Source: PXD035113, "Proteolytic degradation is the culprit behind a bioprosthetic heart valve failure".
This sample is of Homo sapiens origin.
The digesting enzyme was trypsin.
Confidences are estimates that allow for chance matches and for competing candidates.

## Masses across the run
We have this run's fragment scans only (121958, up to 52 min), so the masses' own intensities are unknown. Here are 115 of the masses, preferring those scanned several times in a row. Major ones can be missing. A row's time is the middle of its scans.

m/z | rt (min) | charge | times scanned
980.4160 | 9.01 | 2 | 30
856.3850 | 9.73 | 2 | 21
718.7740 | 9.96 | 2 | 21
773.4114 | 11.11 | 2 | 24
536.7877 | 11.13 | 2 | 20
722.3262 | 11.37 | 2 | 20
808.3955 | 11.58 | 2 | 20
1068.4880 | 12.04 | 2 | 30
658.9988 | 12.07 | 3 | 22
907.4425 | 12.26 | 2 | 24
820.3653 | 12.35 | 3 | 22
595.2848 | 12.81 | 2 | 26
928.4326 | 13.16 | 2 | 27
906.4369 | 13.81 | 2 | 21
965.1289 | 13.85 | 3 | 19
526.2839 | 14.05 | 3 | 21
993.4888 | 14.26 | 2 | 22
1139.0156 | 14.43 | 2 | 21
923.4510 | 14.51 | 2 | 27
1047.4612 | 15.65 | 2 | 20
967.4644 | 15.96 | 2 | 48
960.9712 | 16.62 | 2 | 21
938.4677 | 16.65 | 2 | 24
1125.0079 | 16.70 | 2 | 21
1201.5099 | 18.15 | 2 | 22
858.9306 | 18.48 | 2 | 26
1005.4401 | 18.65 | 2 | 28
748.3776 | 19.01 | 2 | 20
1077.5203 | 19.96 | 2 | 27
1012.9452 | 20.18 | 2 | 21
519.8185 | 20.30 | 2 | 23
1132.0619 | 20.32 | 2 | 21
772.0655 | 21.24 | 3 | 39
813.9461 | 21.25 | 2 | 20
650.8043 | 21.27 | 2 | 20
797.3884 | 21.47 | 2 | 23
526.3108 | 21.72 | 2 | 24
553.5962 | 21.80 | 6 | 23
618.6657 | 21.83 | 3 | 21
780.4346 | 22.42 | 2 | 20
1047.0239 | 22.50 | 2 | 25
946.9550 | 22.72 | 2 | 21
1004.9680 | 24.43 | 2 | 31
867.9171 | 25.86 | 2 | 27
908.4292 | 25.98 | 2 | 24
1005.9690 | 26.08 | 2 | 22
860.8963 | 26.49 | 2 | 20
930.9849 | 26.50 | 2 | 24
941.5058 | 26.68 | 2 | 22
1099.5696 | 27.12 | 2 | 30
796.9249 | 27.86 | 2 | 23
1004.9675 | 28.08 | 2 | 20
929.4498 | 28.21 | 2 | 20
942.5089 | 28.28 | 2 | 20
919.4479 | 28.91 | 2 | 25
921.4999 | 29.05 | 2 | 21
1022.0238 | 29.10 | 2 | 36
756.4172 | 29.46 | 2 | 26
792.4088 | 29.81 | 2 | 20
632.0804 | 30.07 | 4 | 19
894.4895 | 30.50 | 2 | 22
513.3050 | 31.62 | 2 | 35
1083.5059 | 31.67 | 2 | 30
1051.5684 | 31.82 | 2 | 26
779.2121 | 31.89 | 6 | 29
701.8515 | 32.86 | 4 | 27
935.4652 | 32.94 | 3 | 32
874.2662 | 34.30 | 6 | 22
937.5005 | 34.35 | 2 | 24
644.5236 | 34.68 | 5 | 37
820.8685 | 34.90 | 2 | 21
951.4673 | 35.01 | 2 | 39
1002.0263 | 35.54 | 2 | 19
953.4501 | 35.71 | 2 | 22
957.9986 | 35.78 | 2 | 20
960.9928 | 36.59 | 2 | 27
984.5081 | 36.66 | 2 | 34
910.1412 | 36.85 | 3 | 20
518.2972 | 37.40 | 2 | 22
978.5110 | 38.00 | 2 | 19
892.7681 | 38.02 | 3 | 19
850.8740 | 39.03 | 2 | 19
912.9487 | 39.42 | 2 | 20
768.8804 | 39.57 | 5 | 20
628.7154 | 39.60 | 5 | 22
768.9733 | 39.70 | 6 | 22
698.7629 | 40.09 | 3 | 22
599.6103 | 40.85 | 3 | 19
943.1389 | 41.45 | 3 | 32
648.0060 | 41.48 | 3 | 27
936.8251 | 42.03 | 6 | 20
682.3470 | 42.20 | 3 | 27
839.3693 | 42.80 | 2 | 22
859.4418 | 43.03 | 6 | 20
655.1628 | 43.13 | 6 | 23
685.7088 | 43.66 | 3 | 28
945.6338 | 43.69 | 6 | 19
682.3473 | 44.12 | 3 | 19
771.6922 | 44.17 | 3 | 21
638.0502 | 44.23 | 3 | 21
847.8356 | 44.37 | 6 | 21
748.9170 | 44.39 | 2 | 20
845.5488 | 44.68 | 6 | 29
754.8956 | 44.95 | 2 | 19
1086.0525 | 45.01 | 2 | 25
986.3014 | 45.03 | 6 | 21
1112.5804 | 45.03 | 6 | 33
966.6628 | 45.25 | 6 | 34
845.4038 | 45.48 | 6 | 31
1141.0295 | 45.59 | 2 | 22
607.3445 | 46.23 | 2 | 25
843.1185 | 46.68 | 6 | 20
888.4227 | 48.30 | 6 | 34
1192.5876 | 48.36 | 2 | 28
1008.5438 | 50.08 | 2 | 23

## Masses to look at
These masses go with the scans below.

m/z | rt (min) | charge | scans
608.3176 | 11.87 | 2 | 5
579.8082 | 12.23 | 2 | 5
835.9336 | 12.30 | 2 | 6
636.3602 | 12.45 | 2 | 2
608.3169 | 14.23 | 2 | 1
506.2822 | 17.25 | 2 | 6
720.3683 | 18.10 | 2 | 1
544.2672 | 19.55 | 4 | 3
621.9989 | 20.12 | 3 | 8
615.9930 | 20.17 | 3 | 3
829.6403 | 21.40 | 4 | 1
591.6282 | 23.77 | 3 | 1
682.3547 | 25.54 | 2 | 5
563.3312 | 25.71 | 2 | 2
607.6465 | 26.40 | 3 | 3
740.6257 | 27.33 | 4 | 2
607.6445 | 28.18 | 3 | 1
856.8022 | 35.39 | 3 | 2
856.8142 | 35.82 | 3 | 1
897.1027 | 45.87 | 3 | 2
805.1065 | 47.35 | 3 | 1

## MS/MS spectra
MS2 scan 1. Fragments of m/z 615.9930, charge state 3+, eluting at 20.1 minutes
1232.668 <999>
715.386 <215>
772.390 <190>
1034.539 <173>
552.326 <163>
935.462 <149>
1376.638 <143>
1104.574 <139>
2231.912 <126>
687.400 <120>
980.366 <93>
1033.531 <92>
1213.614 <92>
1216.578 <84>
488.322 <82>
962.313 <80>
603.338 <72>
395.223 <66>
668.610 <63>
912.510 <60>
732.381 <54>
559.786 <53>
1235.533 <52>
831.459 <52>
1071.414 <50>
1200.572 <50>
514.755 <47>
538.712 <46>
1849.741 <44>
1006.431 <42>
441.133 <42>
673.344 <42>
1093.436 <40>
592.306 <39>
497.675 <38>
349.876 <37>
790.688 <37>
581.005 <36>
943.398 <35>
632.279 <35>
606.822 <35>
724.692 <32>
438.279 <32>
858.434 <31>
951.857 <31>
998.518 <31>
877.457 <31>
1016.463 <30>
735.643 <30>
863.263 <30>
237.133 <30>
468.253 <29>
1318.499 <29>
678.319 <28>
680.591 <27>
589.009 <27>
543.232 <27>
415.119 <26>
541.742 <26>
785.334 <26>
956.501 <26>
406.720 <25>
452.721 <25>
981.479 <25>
First choice: RPALNYPVYGETT(-h2o)QVR (confidence 30%)
Interpreted peaks: b2-NH3 237.133, b7^2 406.720, b4 438.279, y4-NH3 468.253, b5 552.326, b6 715.386, y7 772.390, y8 935.462, y9 1034.539

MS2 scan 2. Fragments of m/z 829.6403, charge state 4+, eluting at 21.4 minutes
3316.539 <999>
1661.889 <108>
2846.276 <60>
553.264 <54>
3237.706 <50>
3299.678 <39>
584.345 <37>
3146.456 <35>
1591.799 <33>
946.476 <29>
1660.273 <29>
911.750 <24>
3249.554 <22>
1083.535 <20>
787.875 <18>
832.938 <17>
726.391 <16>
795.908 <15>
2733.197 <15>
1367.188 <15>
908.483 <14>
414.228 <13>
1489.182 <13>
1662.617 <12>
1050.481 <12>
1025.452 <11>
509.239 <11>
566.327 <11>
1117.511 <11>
First choice: no reliable match

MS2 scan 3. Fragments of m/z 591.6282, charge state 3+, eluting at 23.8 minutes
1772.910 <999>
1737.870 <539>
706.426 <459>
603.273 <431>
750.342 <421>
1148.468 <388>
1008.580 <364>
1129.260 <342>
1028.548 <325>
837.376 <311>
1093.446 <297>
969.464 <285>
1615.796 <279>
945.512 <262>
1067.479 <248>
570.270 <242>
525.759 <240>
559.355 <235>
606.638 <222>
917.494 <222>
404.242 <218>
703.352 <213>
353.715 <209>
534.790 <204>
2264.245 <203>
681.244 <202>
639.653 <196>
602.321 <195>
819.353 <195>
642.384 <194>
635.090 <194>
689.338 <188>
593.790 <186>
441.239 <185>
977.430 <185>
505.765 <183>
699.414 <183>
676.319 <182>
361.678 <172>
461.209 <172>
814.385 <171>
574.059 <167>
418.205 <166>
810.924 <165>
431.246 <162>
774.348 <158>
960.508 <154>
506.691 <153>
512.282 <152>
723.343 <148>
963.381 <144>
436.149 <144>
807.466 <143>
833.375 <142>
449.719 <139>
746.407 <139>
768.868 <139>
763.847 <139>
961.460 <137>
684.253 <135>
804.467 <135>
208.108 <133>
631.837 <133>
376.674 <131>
First choice: MREWFSETFQK(cam)VK (confidence 35%)
Interpreted peaks: y5^2 353.715, y6^2 404.242, y8^2 512.282, y4 559.355, b4 603.273, y5 706.426, b5 750.342, y6 807.466, b6-H2O 819.353, b6 837.376, b8 1067.479

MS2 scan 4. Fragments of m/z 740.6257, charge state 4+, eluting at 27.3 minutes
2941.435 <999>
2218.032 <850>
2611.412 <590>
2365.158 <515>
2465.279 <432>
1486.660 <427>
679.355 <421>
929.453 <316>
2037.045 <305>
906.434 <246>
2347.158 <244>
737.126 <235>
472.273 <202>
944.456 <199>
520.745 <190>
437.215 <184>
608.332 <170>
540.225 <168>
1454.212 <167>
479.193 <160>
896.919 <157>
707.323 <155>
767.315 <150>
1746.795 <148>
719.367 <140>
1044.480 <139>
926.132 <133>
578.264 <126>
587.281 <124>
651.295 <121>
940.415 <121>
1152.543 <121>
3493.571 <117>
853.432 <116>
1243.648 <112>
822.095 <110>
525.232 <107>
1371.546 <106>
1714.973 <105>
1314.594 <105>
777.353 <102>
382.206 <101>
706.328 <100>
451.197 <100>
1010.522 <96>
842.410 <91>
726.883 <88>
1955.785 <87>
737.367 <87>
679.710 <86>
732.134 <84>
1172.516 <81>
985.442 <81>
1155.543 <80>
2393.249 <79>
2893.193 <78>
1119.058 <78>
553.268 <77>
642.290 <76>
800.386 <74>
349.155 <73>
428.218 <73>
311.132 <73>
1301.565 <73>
First choice: QGYFVEAQPKIVLGQEQDSYGGKFDR (confidence 90%)
Interpreted peaks: b3 349.155, internal VEAQ 428.218, y3 437.215, b4-NH3 479.193, b5-NH3 578.264, y11-H2O^2 642.290, y11^2 651.295, y6 679.355, b6-H2O 706.328, b7-H2O 777.353, y14^2 800.386, y22^3 822.095, y7 842.410, y16^2 906.434, y8 929.453, y25^3 944.456, y18-NH3^2 1010.522, y9 1044.480, y10 1172.516, b11-H2O 1243.648, y11 1301.565, y13 1486.660, y18 2037.045, y21-H2O 2347.158, y21 2365.158

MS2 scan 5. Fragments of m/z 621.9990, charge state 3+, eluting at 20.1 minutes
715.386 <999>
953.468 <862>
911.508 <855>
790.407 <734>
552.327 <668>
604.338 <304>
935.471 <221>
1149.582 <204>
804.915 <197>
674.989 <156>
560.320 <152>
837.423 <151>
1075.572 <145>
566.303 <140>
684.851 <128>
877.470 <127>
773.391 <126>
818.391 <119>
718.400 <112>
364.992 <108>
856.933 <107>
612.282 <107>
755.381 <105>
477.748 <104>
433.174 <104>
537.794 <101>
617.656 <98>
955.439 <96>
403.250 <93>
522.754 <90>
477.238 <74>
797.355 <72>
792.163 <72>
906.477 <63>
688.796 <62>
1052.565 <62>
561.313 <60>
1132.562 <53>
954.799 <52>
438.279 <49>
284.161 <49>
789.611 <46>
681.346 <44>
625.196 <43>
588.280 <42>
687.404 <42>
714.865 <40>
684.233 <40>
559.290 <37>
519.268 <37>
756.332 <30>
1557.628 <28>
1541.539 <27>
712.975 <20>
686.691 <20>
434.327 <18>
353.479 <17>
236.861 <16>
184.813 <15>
First choice: RPALNYPVYGETTQVR (confidence 99%)
Interpreted peaks: b4 438.279, y8^2 477.238, b9^2 537.794, b5 552.327, internal PALNY 559.290, b10^2 566.303, y5 604.338, b12^2 681.346, b6 715.386, y7-NH3 773.391, y7 790.407, b8 911.508, y8-H2O 935.471, y8 953.468, y10-NH3 1132.562, y10 1149.582

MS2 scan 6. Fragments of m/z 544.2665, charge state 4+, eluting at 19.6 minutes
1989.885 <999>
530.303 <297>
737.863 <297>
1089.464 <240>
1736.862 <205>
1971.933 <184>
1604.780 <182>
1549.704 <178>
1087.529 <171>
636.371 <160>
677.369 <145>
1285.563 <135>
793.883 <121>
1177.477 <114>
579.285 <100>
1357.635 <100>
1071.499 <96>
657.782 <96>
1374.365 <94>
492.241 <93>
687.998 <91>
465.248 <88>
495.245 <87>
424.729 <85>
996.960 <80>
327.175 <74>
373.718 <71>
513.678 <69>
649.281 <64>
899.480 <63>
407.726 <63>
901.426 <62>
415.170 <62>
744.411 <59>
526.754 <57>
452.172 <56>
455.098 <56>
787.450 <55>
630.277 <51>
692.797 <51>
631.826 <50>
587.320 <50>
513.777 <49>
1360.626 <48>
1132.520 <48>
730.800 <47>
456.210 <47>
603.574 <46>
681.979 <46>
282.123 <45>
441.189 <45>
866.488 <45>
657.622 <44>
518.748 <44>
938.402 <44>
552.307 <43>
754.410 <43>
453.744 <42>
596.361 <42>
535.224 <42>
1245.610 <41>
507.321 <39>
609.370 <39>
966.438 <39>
First choice: IVS(-h2o)SAMEPDREYHFGQAVR (confidence 15%); alternatively IVSS(-h2o)AMEPDREYHFGQAVR (confidence 15%); alternatively IVSSAME(-h2o)PDREYHFGQAVR (confidence 10%)
The fragments leave the site open.
Interpreted peaks (top candidate): y7^2 407.726, y12^3 492.241, y5 530.303, y10^2 631.826, y6 677.369, y12^2 737.863, y13-NH3^2 793.883, precursor^2 1087.529, y10-NH3 1245.610, b12 1360.626

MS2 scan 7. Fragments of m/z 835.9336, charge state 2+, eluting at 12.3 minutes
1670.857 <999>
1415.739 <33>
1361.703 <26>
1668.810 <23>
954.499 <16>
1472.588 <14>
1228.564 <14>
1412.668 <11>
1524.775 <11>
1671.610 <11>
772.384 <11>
First choice: KQTAC(cam)KPEIAYAYK (confidence 60%)
Interpreted peaks: y8 954.499, b12 1361.703, b13 1524.775, precursor 1670.857

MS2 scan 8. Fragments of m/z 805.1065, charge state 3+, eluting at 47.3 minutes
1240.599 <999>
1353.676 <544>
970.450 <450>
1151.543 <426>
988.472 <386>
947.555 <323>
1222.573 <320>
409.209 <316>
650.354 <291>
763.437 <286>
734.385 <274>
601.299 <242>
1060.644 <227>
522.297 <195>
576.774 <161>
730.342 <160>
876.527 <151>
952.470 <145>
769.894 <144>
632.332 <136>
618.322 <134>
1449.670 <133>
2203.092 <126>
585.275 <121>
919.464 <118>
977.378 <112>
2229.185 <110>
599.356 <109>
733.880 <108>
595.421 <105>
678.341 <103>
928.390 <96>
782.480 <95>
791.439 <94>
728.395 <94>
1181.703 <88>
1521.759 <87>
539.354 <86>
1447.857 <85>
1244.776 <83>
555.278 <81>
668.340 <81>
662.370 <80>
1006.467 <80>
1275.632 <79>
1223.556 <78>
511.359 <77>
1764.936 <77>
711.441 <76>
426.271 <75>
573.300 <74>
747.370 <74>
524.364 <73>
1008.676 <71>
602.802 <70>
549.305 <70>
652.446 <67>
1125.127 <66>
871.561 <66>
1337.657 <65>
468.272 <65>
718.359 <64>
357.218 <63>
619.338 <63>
First choice: QLYNVEATSYALLALLQLKDF (confidence 99%)
Interpreted peaks: y3 409.209, internal ALLQ 426.271, y4 522.297, b5-NH3 601.299, b5 618.322, y5-H2O 632.332, y5 650.354, b6-NH3 730.342, b6 747.370, y6 763.437, y7 876.527, b8 919.464, y8 947.555, b9-H2O 988.472, b9 1006.467, y9 1060.644, b10-H2O 1151.543, b11-H2O 1222.573, b11-NH3 1223.556, b11 1240.599, y11 1244.776, b12 1353.676

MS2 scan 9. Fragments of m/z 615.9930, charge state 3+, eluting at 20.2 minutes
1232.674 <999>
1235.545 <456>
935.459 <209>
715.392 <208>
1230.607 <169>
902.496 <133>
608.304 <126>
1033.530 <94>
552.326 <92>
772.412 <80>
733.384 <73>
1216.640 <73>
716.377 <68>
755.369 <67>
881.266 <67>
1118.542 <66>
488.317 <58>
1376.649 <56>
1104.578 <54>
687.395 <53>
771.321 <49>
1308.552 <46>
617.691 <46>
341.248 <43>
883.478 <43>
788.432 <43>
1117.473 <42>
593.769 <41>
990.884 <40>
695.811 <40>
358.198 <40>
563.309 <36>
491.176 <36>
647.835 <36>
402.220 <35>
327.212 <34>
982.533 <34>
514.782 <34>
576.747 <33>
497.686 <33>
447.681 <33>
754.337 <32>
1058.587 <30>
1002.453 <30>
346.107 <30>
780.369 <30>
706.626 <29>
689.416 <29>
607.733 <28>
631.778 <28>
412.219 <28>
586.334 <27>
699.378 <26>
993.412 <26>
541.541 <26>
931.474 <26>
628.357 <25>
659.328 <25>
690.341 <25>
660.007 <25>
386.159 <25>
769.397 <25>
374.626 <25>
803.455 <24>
First choice: unknown

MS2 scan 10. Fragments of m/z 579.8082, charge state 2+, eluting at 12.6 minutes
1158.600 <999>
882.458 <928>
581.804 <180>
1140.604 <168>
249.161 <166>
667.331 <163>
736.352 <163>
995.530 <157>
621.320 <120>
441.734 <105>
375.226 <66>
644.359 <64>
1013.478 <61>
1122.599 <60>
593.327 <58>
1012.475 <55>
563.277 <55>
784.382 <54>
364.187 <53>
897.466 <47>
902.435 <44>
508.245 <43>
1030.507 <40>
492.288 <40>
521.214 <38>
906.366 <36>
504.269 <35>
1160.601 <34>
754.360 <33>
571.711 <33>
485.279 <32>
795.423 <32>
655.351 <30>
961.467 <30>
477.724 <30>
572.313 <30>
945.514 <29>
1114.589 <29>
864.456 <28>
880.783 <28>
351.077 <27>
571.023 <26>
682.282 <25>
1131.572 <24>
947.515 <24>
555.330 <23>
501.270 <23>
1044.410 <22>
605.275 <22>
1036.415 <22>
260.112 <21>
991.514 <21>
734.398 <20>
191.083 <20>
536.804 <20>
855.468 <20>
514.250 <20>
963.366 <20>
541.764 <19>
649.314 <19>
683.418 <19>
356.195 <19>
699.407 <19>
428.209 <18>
First choice: YISKYELDK (confidence 99%)
Interpreted peaks: a2 249.161, b3 364.187, y3 375.226, y7^2 441.734, b4 492.288, y4 504.269, internal SKYE 508.245, y5-H2O 649.314, b5 655.351, y5 667.331, b6 784.382, y6 795.423, y7-H2O 864.456, y7 882.458, b7 897.466, y8 995.530, precursor 1158.600

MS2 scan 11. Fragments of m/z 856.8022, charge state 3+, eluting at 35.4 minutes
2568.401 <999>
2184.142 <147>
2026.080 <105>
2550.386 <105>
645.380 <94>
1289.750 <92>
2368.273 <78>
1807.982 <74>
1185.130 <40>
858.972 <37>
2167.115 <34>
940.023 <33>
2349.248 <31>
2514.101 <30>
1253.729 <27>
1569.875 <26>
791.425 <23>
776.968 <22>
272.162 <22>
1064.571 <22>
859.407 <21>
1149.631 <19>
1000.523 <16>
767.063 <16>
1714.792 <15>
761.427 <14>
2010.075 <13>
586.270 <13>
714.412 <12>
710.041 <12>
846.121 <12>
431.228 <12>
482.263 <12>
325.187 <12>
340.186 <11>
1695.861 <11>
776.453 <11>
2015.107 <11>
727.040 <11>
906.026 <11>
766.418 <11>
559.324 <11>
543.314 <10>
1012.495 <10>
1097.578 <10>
First choice: SLALGTFAHTPALASLGLSN(deam)NRLSR (confidence 85%)
Interpreted peaks: b3 272.162, b6 543.314, y5 645.380, b8 761.427, y22^3 766.418, y18^2 940.023, y9-NH3 1000.523, b22^2 1097.578, y15 1569.875, y17 1807.982, y19 2026.080, y21-NH3 2167.115, y21 2184.142, y23 2368.273, precursor 2568.401

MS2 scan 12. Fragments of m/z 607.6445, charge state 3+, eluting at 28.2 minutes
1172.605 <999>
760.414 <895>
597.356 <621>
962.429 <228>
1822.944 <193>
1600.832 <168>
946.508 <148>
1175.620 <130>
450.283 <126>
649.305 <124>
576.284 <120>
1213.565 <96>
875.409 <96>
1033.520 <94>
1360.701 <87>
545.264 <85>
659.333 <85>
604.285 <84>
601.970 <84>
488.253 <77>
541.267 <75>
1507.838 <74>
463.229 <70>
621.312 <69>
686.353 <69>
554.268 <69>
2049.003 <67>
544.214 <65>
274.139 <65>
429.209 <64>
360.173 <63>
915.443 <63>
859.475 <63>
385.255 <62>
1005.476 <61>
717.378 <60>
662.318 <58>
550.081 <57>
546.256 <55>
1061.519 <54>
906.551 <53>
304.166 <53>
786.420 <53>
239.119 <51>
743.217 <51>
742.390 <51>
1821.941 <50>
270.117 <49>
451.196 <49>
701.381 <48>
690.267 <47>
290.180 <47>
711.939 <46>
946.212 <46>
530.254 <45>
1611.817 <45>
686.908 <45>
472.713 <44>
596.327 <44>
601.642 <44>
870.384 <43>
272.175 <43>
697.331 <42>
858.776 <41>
First choice: (cam)-YKNWPESVYFFKR (confidence 65%); alternatively YK(cam)NWPESVYFFKR (confidence 20%)
The fragments leave the site open.
Interpreted peaks (top candidate): b6-H2O^2 429.209, y3 450.283, b3 463.229, b7-H2O^2 472.713, y4 597.356, precursor-H2O^3 601.642, precursor-NH3^3 601.970, b9-NH3^2 604.285, a4 621.312, b4 649.305, y5 760.414, y6 859.475, b6 875.409, y7 946.508, b7 962.429, b8 1061.519, y9 1172.605, y12 1600.832

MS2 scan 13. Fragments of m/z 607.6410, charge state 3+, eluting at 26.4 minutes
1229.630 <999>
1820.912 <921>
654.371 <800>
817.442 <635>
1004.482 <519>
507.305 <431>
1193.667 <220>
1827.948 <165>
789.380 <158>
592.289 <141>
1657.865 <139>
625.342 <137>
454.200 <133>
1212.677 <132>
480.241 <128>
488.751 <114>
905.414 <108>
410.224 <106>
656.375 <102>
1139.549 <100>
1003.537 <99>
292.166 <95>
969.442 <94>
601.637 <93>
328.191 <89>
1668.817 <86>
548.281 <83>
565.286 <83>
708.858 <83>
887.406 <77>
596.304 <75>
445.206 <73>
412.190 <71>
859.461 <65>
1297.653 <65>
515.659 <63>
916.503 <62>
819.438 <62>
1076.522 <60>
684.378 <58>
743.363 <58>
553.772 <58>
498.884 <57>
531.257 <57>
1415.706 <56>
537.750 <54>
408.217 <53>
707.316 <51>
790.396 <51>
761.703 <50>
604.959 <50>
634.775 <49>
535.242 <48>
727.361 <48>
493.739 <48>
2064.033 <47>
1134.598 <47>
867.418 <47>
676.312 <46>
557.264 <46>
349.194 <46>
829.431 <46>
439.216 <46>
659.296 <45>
First choice: YKNWPESVYFFK(cam)R (confidence 70%)
Interpreted peaks: b2 292.166, b8-H2O^2 493.739, y3 507.305, b4 592.289, precursor-H2O^3 601.637, y4 654.371, y5 817.442, y12^2 829.431, b7-H2O 887.406, b7 905.414, y6 916.503, y7 1003.537, b8 1004.482, y9 1229.630, y10 1415.706, y12 1657.865, precursor 1820.912

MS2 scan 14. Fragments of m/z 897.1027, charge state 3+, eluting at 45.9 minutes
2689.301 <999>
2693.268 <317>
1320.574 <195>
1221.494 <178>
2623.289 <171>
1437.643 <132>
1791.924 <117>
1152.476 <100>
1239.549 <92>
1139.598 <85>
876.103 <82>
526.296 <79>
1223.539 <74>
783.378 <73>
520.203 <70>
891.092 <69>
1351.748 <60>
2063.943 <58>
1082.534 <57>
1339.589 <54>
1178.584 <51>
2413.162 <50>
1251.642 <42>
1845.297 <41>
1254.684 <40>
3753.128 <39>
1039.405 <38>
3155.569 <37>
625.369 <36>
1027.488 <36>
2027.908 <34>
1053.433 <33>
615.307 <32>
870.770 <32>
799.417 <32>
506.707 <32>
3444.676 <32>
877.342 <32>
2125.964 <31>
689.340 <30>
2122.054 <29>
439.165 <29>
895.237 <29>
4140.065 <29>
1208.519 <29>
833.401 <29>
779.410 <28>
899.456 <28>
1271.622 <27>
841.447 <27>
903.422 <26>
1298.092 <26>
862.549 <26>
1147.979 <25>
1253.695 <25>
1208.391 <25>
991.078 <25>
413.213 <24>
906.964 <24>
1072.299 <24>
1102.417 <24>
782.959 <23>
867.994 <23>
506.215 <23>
First choice: none found
A peptide near this m/z would explain some peaks: RM(ox)PC(cam)AEDYLSVVLNQLC(cam)VLHEK (3+, m/z 897.44): y3 413.213, y4 526.296, y5 625.369, b9 1152.476, b12 1437.643

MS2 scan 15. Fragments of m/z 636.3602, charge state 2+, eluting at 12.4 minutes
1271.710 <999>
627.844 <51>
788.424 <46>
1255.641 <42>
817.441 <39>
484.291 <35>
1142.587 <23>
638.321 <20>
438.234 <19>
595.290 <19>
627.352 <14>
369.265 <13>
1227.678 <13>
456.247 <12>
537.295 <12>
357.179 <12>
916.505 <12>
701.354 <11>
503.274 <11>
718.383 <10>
First choice: RVLN(deam)TEANVVR (confidence 30%); alternatively DRLVPGPVFGSK (confidence 10%)
Different peptides fit this precursor.
Interpreted peaks (top candidate): b3 369.265, b4 484.291, precursor-H2O^2 627.352, precursor-NH3^2 627.844, y7 788.424, precursor 1271.710

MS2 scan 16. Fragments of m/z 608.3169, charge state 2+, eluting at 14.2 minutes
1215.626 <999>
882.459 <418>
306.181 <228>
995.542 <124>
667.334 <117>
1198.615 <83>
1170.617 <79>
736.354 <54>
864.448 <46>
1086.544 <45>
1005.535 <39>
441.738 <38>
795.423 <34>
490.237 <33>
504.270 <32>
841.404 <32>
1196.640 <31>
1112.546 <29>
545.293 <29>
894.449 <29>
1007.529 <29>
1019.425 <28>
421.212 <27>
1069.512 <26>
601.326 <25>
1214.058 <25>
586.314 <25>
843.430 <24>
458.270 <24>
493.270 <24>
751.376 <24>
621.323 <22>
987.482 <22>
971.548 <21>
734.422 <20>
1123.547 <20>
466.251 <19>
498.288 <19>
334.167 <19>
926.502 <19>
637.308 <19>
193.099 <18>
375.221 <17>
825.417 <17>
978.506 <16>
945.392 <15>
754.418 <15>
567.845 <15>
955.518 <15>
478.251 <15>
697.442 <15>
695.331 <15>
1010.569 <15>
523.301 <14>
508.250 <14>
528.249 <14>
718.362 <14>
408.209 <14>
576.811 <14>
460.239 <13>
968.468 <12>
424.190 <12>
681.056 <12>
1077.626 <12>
Against scan 10, the neutral mass is about 57.02 Da heavier. The peaks in common include that scan's y3, y4, y5, y6, y7, y7^2 and y8. Shifted by that mass: that scan's b3 to 421.212, b6 to 841.404.
First choice: (cam)-YISKYELDK (confidence 80%)
Interpreted peaks: a1 193.099, a2 306.181, y5^2 334.167, y3 375.221, b3 421.212, y7^2 441.738, y4 504.270, y5 667.334, b5-NH3 695.331, y6 795.423, b6 841.404, y7-H2O 864.448, y7 882.459, y8-NH3 978.506, y8 995.542, b8 1069.512, precursor 1215.626

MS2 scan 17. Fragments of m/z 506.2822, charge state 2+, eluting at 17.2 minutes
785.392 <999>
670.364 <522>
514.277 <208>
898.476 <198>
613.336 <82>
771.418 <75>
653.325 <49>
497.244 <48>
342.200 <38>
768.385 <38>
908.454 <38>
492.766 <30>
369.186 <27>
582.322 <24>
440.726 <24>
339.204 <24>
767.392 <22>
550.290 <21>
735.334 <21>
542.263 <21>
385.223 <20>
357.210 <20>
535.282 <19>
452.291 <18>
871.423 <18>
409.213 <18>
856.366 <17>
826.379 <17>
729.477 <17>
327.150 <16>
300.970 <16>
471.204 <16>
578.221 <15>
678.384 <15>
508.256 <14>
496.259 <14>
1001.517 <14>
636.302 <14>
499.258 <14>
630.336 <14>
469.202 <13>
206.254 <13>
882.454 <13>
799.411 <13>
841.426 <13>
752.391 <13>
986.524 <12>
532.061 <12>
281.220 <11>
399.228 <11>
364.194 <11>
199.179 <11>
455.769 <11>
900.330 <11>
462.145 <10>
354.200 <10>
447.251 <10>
First choice: LLDGVQNPR (confidence 99%)
Interpreted peaks: a2 199.179, b3 342.200, y3-NH3 369.186, b4 399.228, y4-NH3 497.244, y4 514.277, y5 613.336, y6-NH3 653.325, y6 670.364, y7-H2O 767.392, y7 785.392, y8 898.476

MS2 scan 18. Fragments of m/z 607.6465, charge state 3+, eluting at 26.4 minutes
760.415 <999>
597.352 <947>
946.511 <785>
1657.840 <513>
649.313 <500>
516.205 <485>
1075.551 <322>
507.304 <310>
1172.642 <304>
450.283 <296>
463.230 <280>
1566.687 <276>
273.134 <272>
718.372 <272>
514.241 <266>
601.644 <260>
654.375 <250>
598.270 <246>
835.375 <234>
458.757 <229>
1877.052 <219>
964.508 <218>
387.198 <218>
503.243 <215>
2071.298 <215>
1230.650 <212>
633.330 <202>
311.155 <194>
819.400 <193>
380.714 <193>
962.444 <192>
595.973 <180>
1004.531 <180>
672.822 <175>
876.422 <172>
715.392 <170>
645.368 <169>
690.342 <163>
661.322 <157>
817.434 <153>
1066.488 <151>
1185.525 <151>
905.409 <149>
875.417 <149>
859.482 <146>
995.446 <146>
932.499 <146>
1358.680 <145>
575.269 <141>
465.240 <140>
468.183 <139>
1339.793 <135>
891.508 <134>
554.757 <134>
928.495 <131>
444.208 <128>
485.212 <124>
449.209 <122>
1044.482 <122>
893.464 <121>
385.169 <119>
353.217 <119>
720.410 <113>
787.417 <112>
First choice: (cam)-YKNWPESVYFFKR (confidence 35%); alternatively YK(cam)NWPESVYFFKR (confidence 5%)
The fragments leave the site open.
Interpreted peaks (top candidate): y5^2 380.714, y3 450.283, b3 463.230, y7-NH3^2 465.240, y4 597.352, precursor-H2O^3 601.644, b4 649.313, y5 760.415, y6 859.482, b6 875.417, y7-H2O 928.495, y7 946.511, b7 962.444, b8-NH3 1044.482, y8 1075.551, y10 1358.680

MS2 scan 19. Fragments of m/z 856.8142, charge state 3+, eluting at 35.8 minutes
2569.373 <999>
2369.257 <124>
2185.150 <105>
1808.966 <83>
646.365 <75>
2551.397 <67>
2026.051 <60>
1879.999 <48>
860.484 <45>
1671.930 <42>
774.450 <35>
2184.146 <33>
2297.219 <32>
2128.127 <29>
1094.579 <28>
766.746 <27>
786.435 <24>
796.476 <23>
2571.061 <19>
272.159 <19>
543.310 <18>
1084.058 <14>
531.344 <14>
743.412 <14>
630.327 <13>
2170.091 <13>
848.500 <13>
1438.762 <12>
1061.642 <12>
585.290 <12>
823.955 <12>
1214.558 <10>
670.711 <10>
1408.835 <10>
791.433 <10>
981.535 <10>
First choice: SLALGTFAHTPALASLGLSNNRLSR isolated at M+1 (confidence 45%); alternatively SLALGTFAHTPALASLGLSNN(deam)RLSR (confidence 10%); alternatively SLALGTFAHTPALASLGLSN(deam)NRLSR (confidence 5%)
Either deamidation, or the instrument picked a heavier isotope.
Interpreted peaks (top candidate): b3 272.159, b6 543.310, b8-H2O 743.412, b15 1438.762, b19 1808.966

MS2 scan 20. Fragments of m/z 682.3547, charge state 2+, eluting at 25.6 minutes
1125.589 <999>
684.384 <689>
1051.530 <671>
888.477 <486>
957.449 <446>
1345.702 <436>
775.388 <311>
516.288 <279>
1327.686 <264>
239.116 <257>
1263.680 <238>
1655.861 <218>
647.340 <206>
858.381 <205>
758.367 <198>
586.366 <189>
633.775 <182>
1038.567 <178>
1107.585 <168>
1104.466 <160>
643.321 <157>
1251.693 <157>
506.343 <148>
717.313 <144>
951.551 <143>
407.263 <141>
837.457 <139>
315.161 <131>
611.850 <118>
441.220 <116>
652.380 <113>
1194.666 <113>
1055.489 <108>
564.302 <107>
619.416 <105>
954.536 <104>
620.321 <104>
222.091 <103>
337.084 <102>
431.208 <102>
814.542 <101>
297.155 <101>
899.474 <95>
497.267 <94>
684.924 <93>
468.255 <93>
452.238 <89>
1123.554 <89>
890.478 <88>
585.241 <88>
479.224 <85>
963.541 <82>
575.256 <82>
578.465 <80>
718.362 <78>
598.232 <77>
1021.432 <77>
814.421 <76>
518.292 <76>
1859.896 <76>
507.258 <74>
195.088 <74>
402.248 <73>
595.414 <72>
First choice: THSSNSMLVFLK (confidence 99%)
Interpreted peaks: b2 239.116, y3 407.263, b9^2 479.224, y4 506.343, y5 619.416, b8 858.381, y8 951.551, b9 957.449, y9 1038.567, y10-H2O 1107.585, y10 1125.589

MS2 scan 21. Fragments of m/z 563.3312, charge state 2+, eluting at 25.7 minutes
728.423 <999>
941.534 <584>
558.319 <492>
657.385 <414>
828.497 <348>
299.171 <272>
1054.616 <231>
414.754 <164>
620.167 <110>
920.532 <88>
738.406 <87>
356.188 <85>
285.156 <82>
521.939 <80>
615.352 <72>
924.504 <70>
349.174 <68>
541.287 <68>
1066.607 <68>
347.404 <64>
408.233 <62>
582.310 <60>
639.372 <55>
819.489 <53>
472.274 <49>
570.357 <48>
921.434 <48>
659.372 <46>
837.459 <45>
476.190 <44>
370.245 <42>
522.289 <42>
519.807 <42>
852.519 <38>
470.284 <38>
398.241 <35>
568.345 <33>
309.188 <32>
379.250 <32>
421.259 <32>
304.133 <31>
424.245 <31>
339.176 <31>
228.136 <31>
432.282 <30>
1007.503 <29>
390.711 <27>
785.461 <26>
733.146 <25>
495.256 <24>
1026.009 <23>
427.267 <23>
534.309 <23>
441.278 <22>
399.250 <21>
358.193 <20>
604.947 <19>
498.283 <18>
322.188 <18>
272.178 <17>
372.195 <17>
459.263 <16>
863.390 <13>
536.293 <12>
First choice: AINVAVHVFR (confidence 99%)
Interpreted peaks: internal IN 228.136, internal NVA 285.156, b3 299.171, y2 322.188, a4 370.245, b4 398.241, y3 421.259, y4-NH3 541.287, y4 558.319, b6 568.345, y5 657.385, y6 728.423, y8-NH3 924.504, y8 941.534, y9 1054.616

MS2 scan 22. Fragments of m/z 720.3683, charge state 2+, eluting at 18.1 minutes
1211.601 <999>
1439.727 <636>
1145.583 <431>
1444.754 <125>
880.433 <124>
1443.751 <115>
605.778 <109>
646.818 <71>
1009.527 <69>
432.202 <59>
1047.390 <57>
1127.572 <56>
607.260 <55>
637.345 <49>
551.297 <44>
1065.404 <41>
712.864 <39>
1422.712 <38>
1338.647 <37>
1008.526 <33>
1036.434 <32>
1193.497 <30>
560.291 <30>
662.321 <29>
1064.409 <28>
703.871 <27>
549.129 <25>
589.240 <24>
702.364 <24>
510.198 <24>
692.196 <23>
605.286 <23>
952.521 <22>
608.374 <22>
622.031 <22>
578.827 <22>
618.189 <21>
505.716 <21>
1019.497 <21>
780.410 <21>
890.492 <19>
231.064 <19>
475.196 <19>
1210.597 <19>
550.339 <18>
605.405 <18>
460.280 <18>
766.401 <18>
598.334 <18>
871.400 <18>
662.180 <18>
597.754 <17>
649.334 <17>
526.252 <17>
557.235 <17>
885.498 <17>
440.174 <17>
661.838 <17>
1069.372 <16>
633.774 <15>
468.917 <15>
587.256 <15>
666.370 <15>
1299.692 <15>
First choice: FFHKNEIWYR (confidence 99%)
Interpreted peaks: b3 432.202, b4 560.291, y4 637.345, y6 880.433, y7 1008.526, y8-H2O 1127.572, y8 1145.583, precursor 1439.727

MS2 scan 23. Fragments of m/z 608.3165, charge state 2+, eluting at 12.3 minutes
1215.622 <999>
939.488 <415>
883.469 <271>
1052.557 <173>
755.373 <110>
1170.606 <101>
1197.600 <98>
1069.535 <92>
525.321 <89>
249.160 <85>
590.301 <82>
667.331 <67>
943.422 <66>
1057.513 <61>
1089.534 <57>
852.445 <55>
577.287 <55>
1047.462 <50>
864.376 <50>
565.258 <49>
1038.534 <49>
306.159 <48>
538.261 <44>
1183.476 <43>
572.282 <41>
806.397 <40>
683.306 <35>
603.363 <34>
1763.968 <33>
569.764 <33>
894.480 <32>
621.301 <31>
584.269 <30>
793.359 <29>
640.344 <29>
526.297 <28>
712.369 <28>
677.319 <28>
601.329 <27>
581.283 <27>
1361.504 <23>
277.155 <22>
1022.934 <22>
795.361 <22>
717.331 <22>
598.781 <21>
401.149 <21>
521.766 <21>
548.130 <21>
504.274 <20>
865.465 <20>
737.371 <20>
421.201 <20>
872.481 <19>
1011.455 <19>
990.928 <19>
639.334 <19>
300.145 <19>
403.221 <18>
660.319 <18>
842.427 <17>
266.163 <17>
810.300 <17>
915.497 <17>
Against scan 10, this peptide measures about 57.02 Da heavier. Recurring here: that scan's y4 and y5. Moved by the same mass: scan 10's b5 to 712.369, y6 to 852.445, y7 to 939.488, y8 to 1052.557.
First choice: YISK(cam)YELDK (confidence 90%)
Interpreted peaks: a2 249.160, b2 277.155, b6^2 421.201, y4 504.274, y5 667.331, b5 712.369, y6 852.445, y7 939.488, y8 1052.557, b8 1069.535, precursor 1215.622

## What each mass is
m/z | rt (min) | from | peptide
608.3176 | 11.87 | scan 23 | YISK(cam)YELDK
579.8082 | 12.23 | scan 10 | YISKYELDK
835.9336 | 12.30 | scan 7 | KQTAC(cam)KPEIAYAYK (uncertain)
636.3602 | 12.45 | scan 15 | RVLN(deam)TEANVVR (only a guess)
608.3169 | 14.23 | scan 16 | (cam)-YISKYELDK (uncertain)
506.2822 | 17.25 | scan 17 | LLDGVQNPR
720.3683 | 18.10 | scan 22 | FFHKNEIWYR
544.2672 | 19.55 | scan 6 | IVS(-h2o)SAMEPDREYHFGQAVR (only a guess)
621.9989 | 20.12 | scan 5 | RPALNYPVYGETTQVR
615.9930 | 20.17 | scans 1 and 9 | RPALNYPVYGETT(-h2o)QVR (only a guess)
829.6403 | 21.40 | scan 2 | not assigned
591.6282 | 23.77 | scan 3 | MREWFSETFQK(cam)VK (only a guess)
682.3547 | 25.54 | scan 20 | THSSNSMLVFLK
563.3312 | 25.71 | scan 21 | AINVAVHVFR
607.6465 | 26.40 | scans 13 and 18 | YKNWPESVYFFK(cam)R (uncertain)
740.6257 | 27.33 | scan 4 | QGYFVEAQPKIVLGQEQDSYGGKFDR
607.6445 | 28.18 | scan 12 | (cam)-YKNWPESVYFFKR (site uncertain)
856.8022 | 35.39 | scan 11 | SLALGTFAHTPALASLGLSN(deam)NRLSR
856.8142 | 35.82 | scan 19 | SLALGTFAHTPALASLGLSNNRLSR isolated at M+1 (only a guess)
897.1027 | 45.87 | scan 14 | not assigned
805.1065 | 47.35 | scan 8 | QLYNVEATSYALLALLQLKDF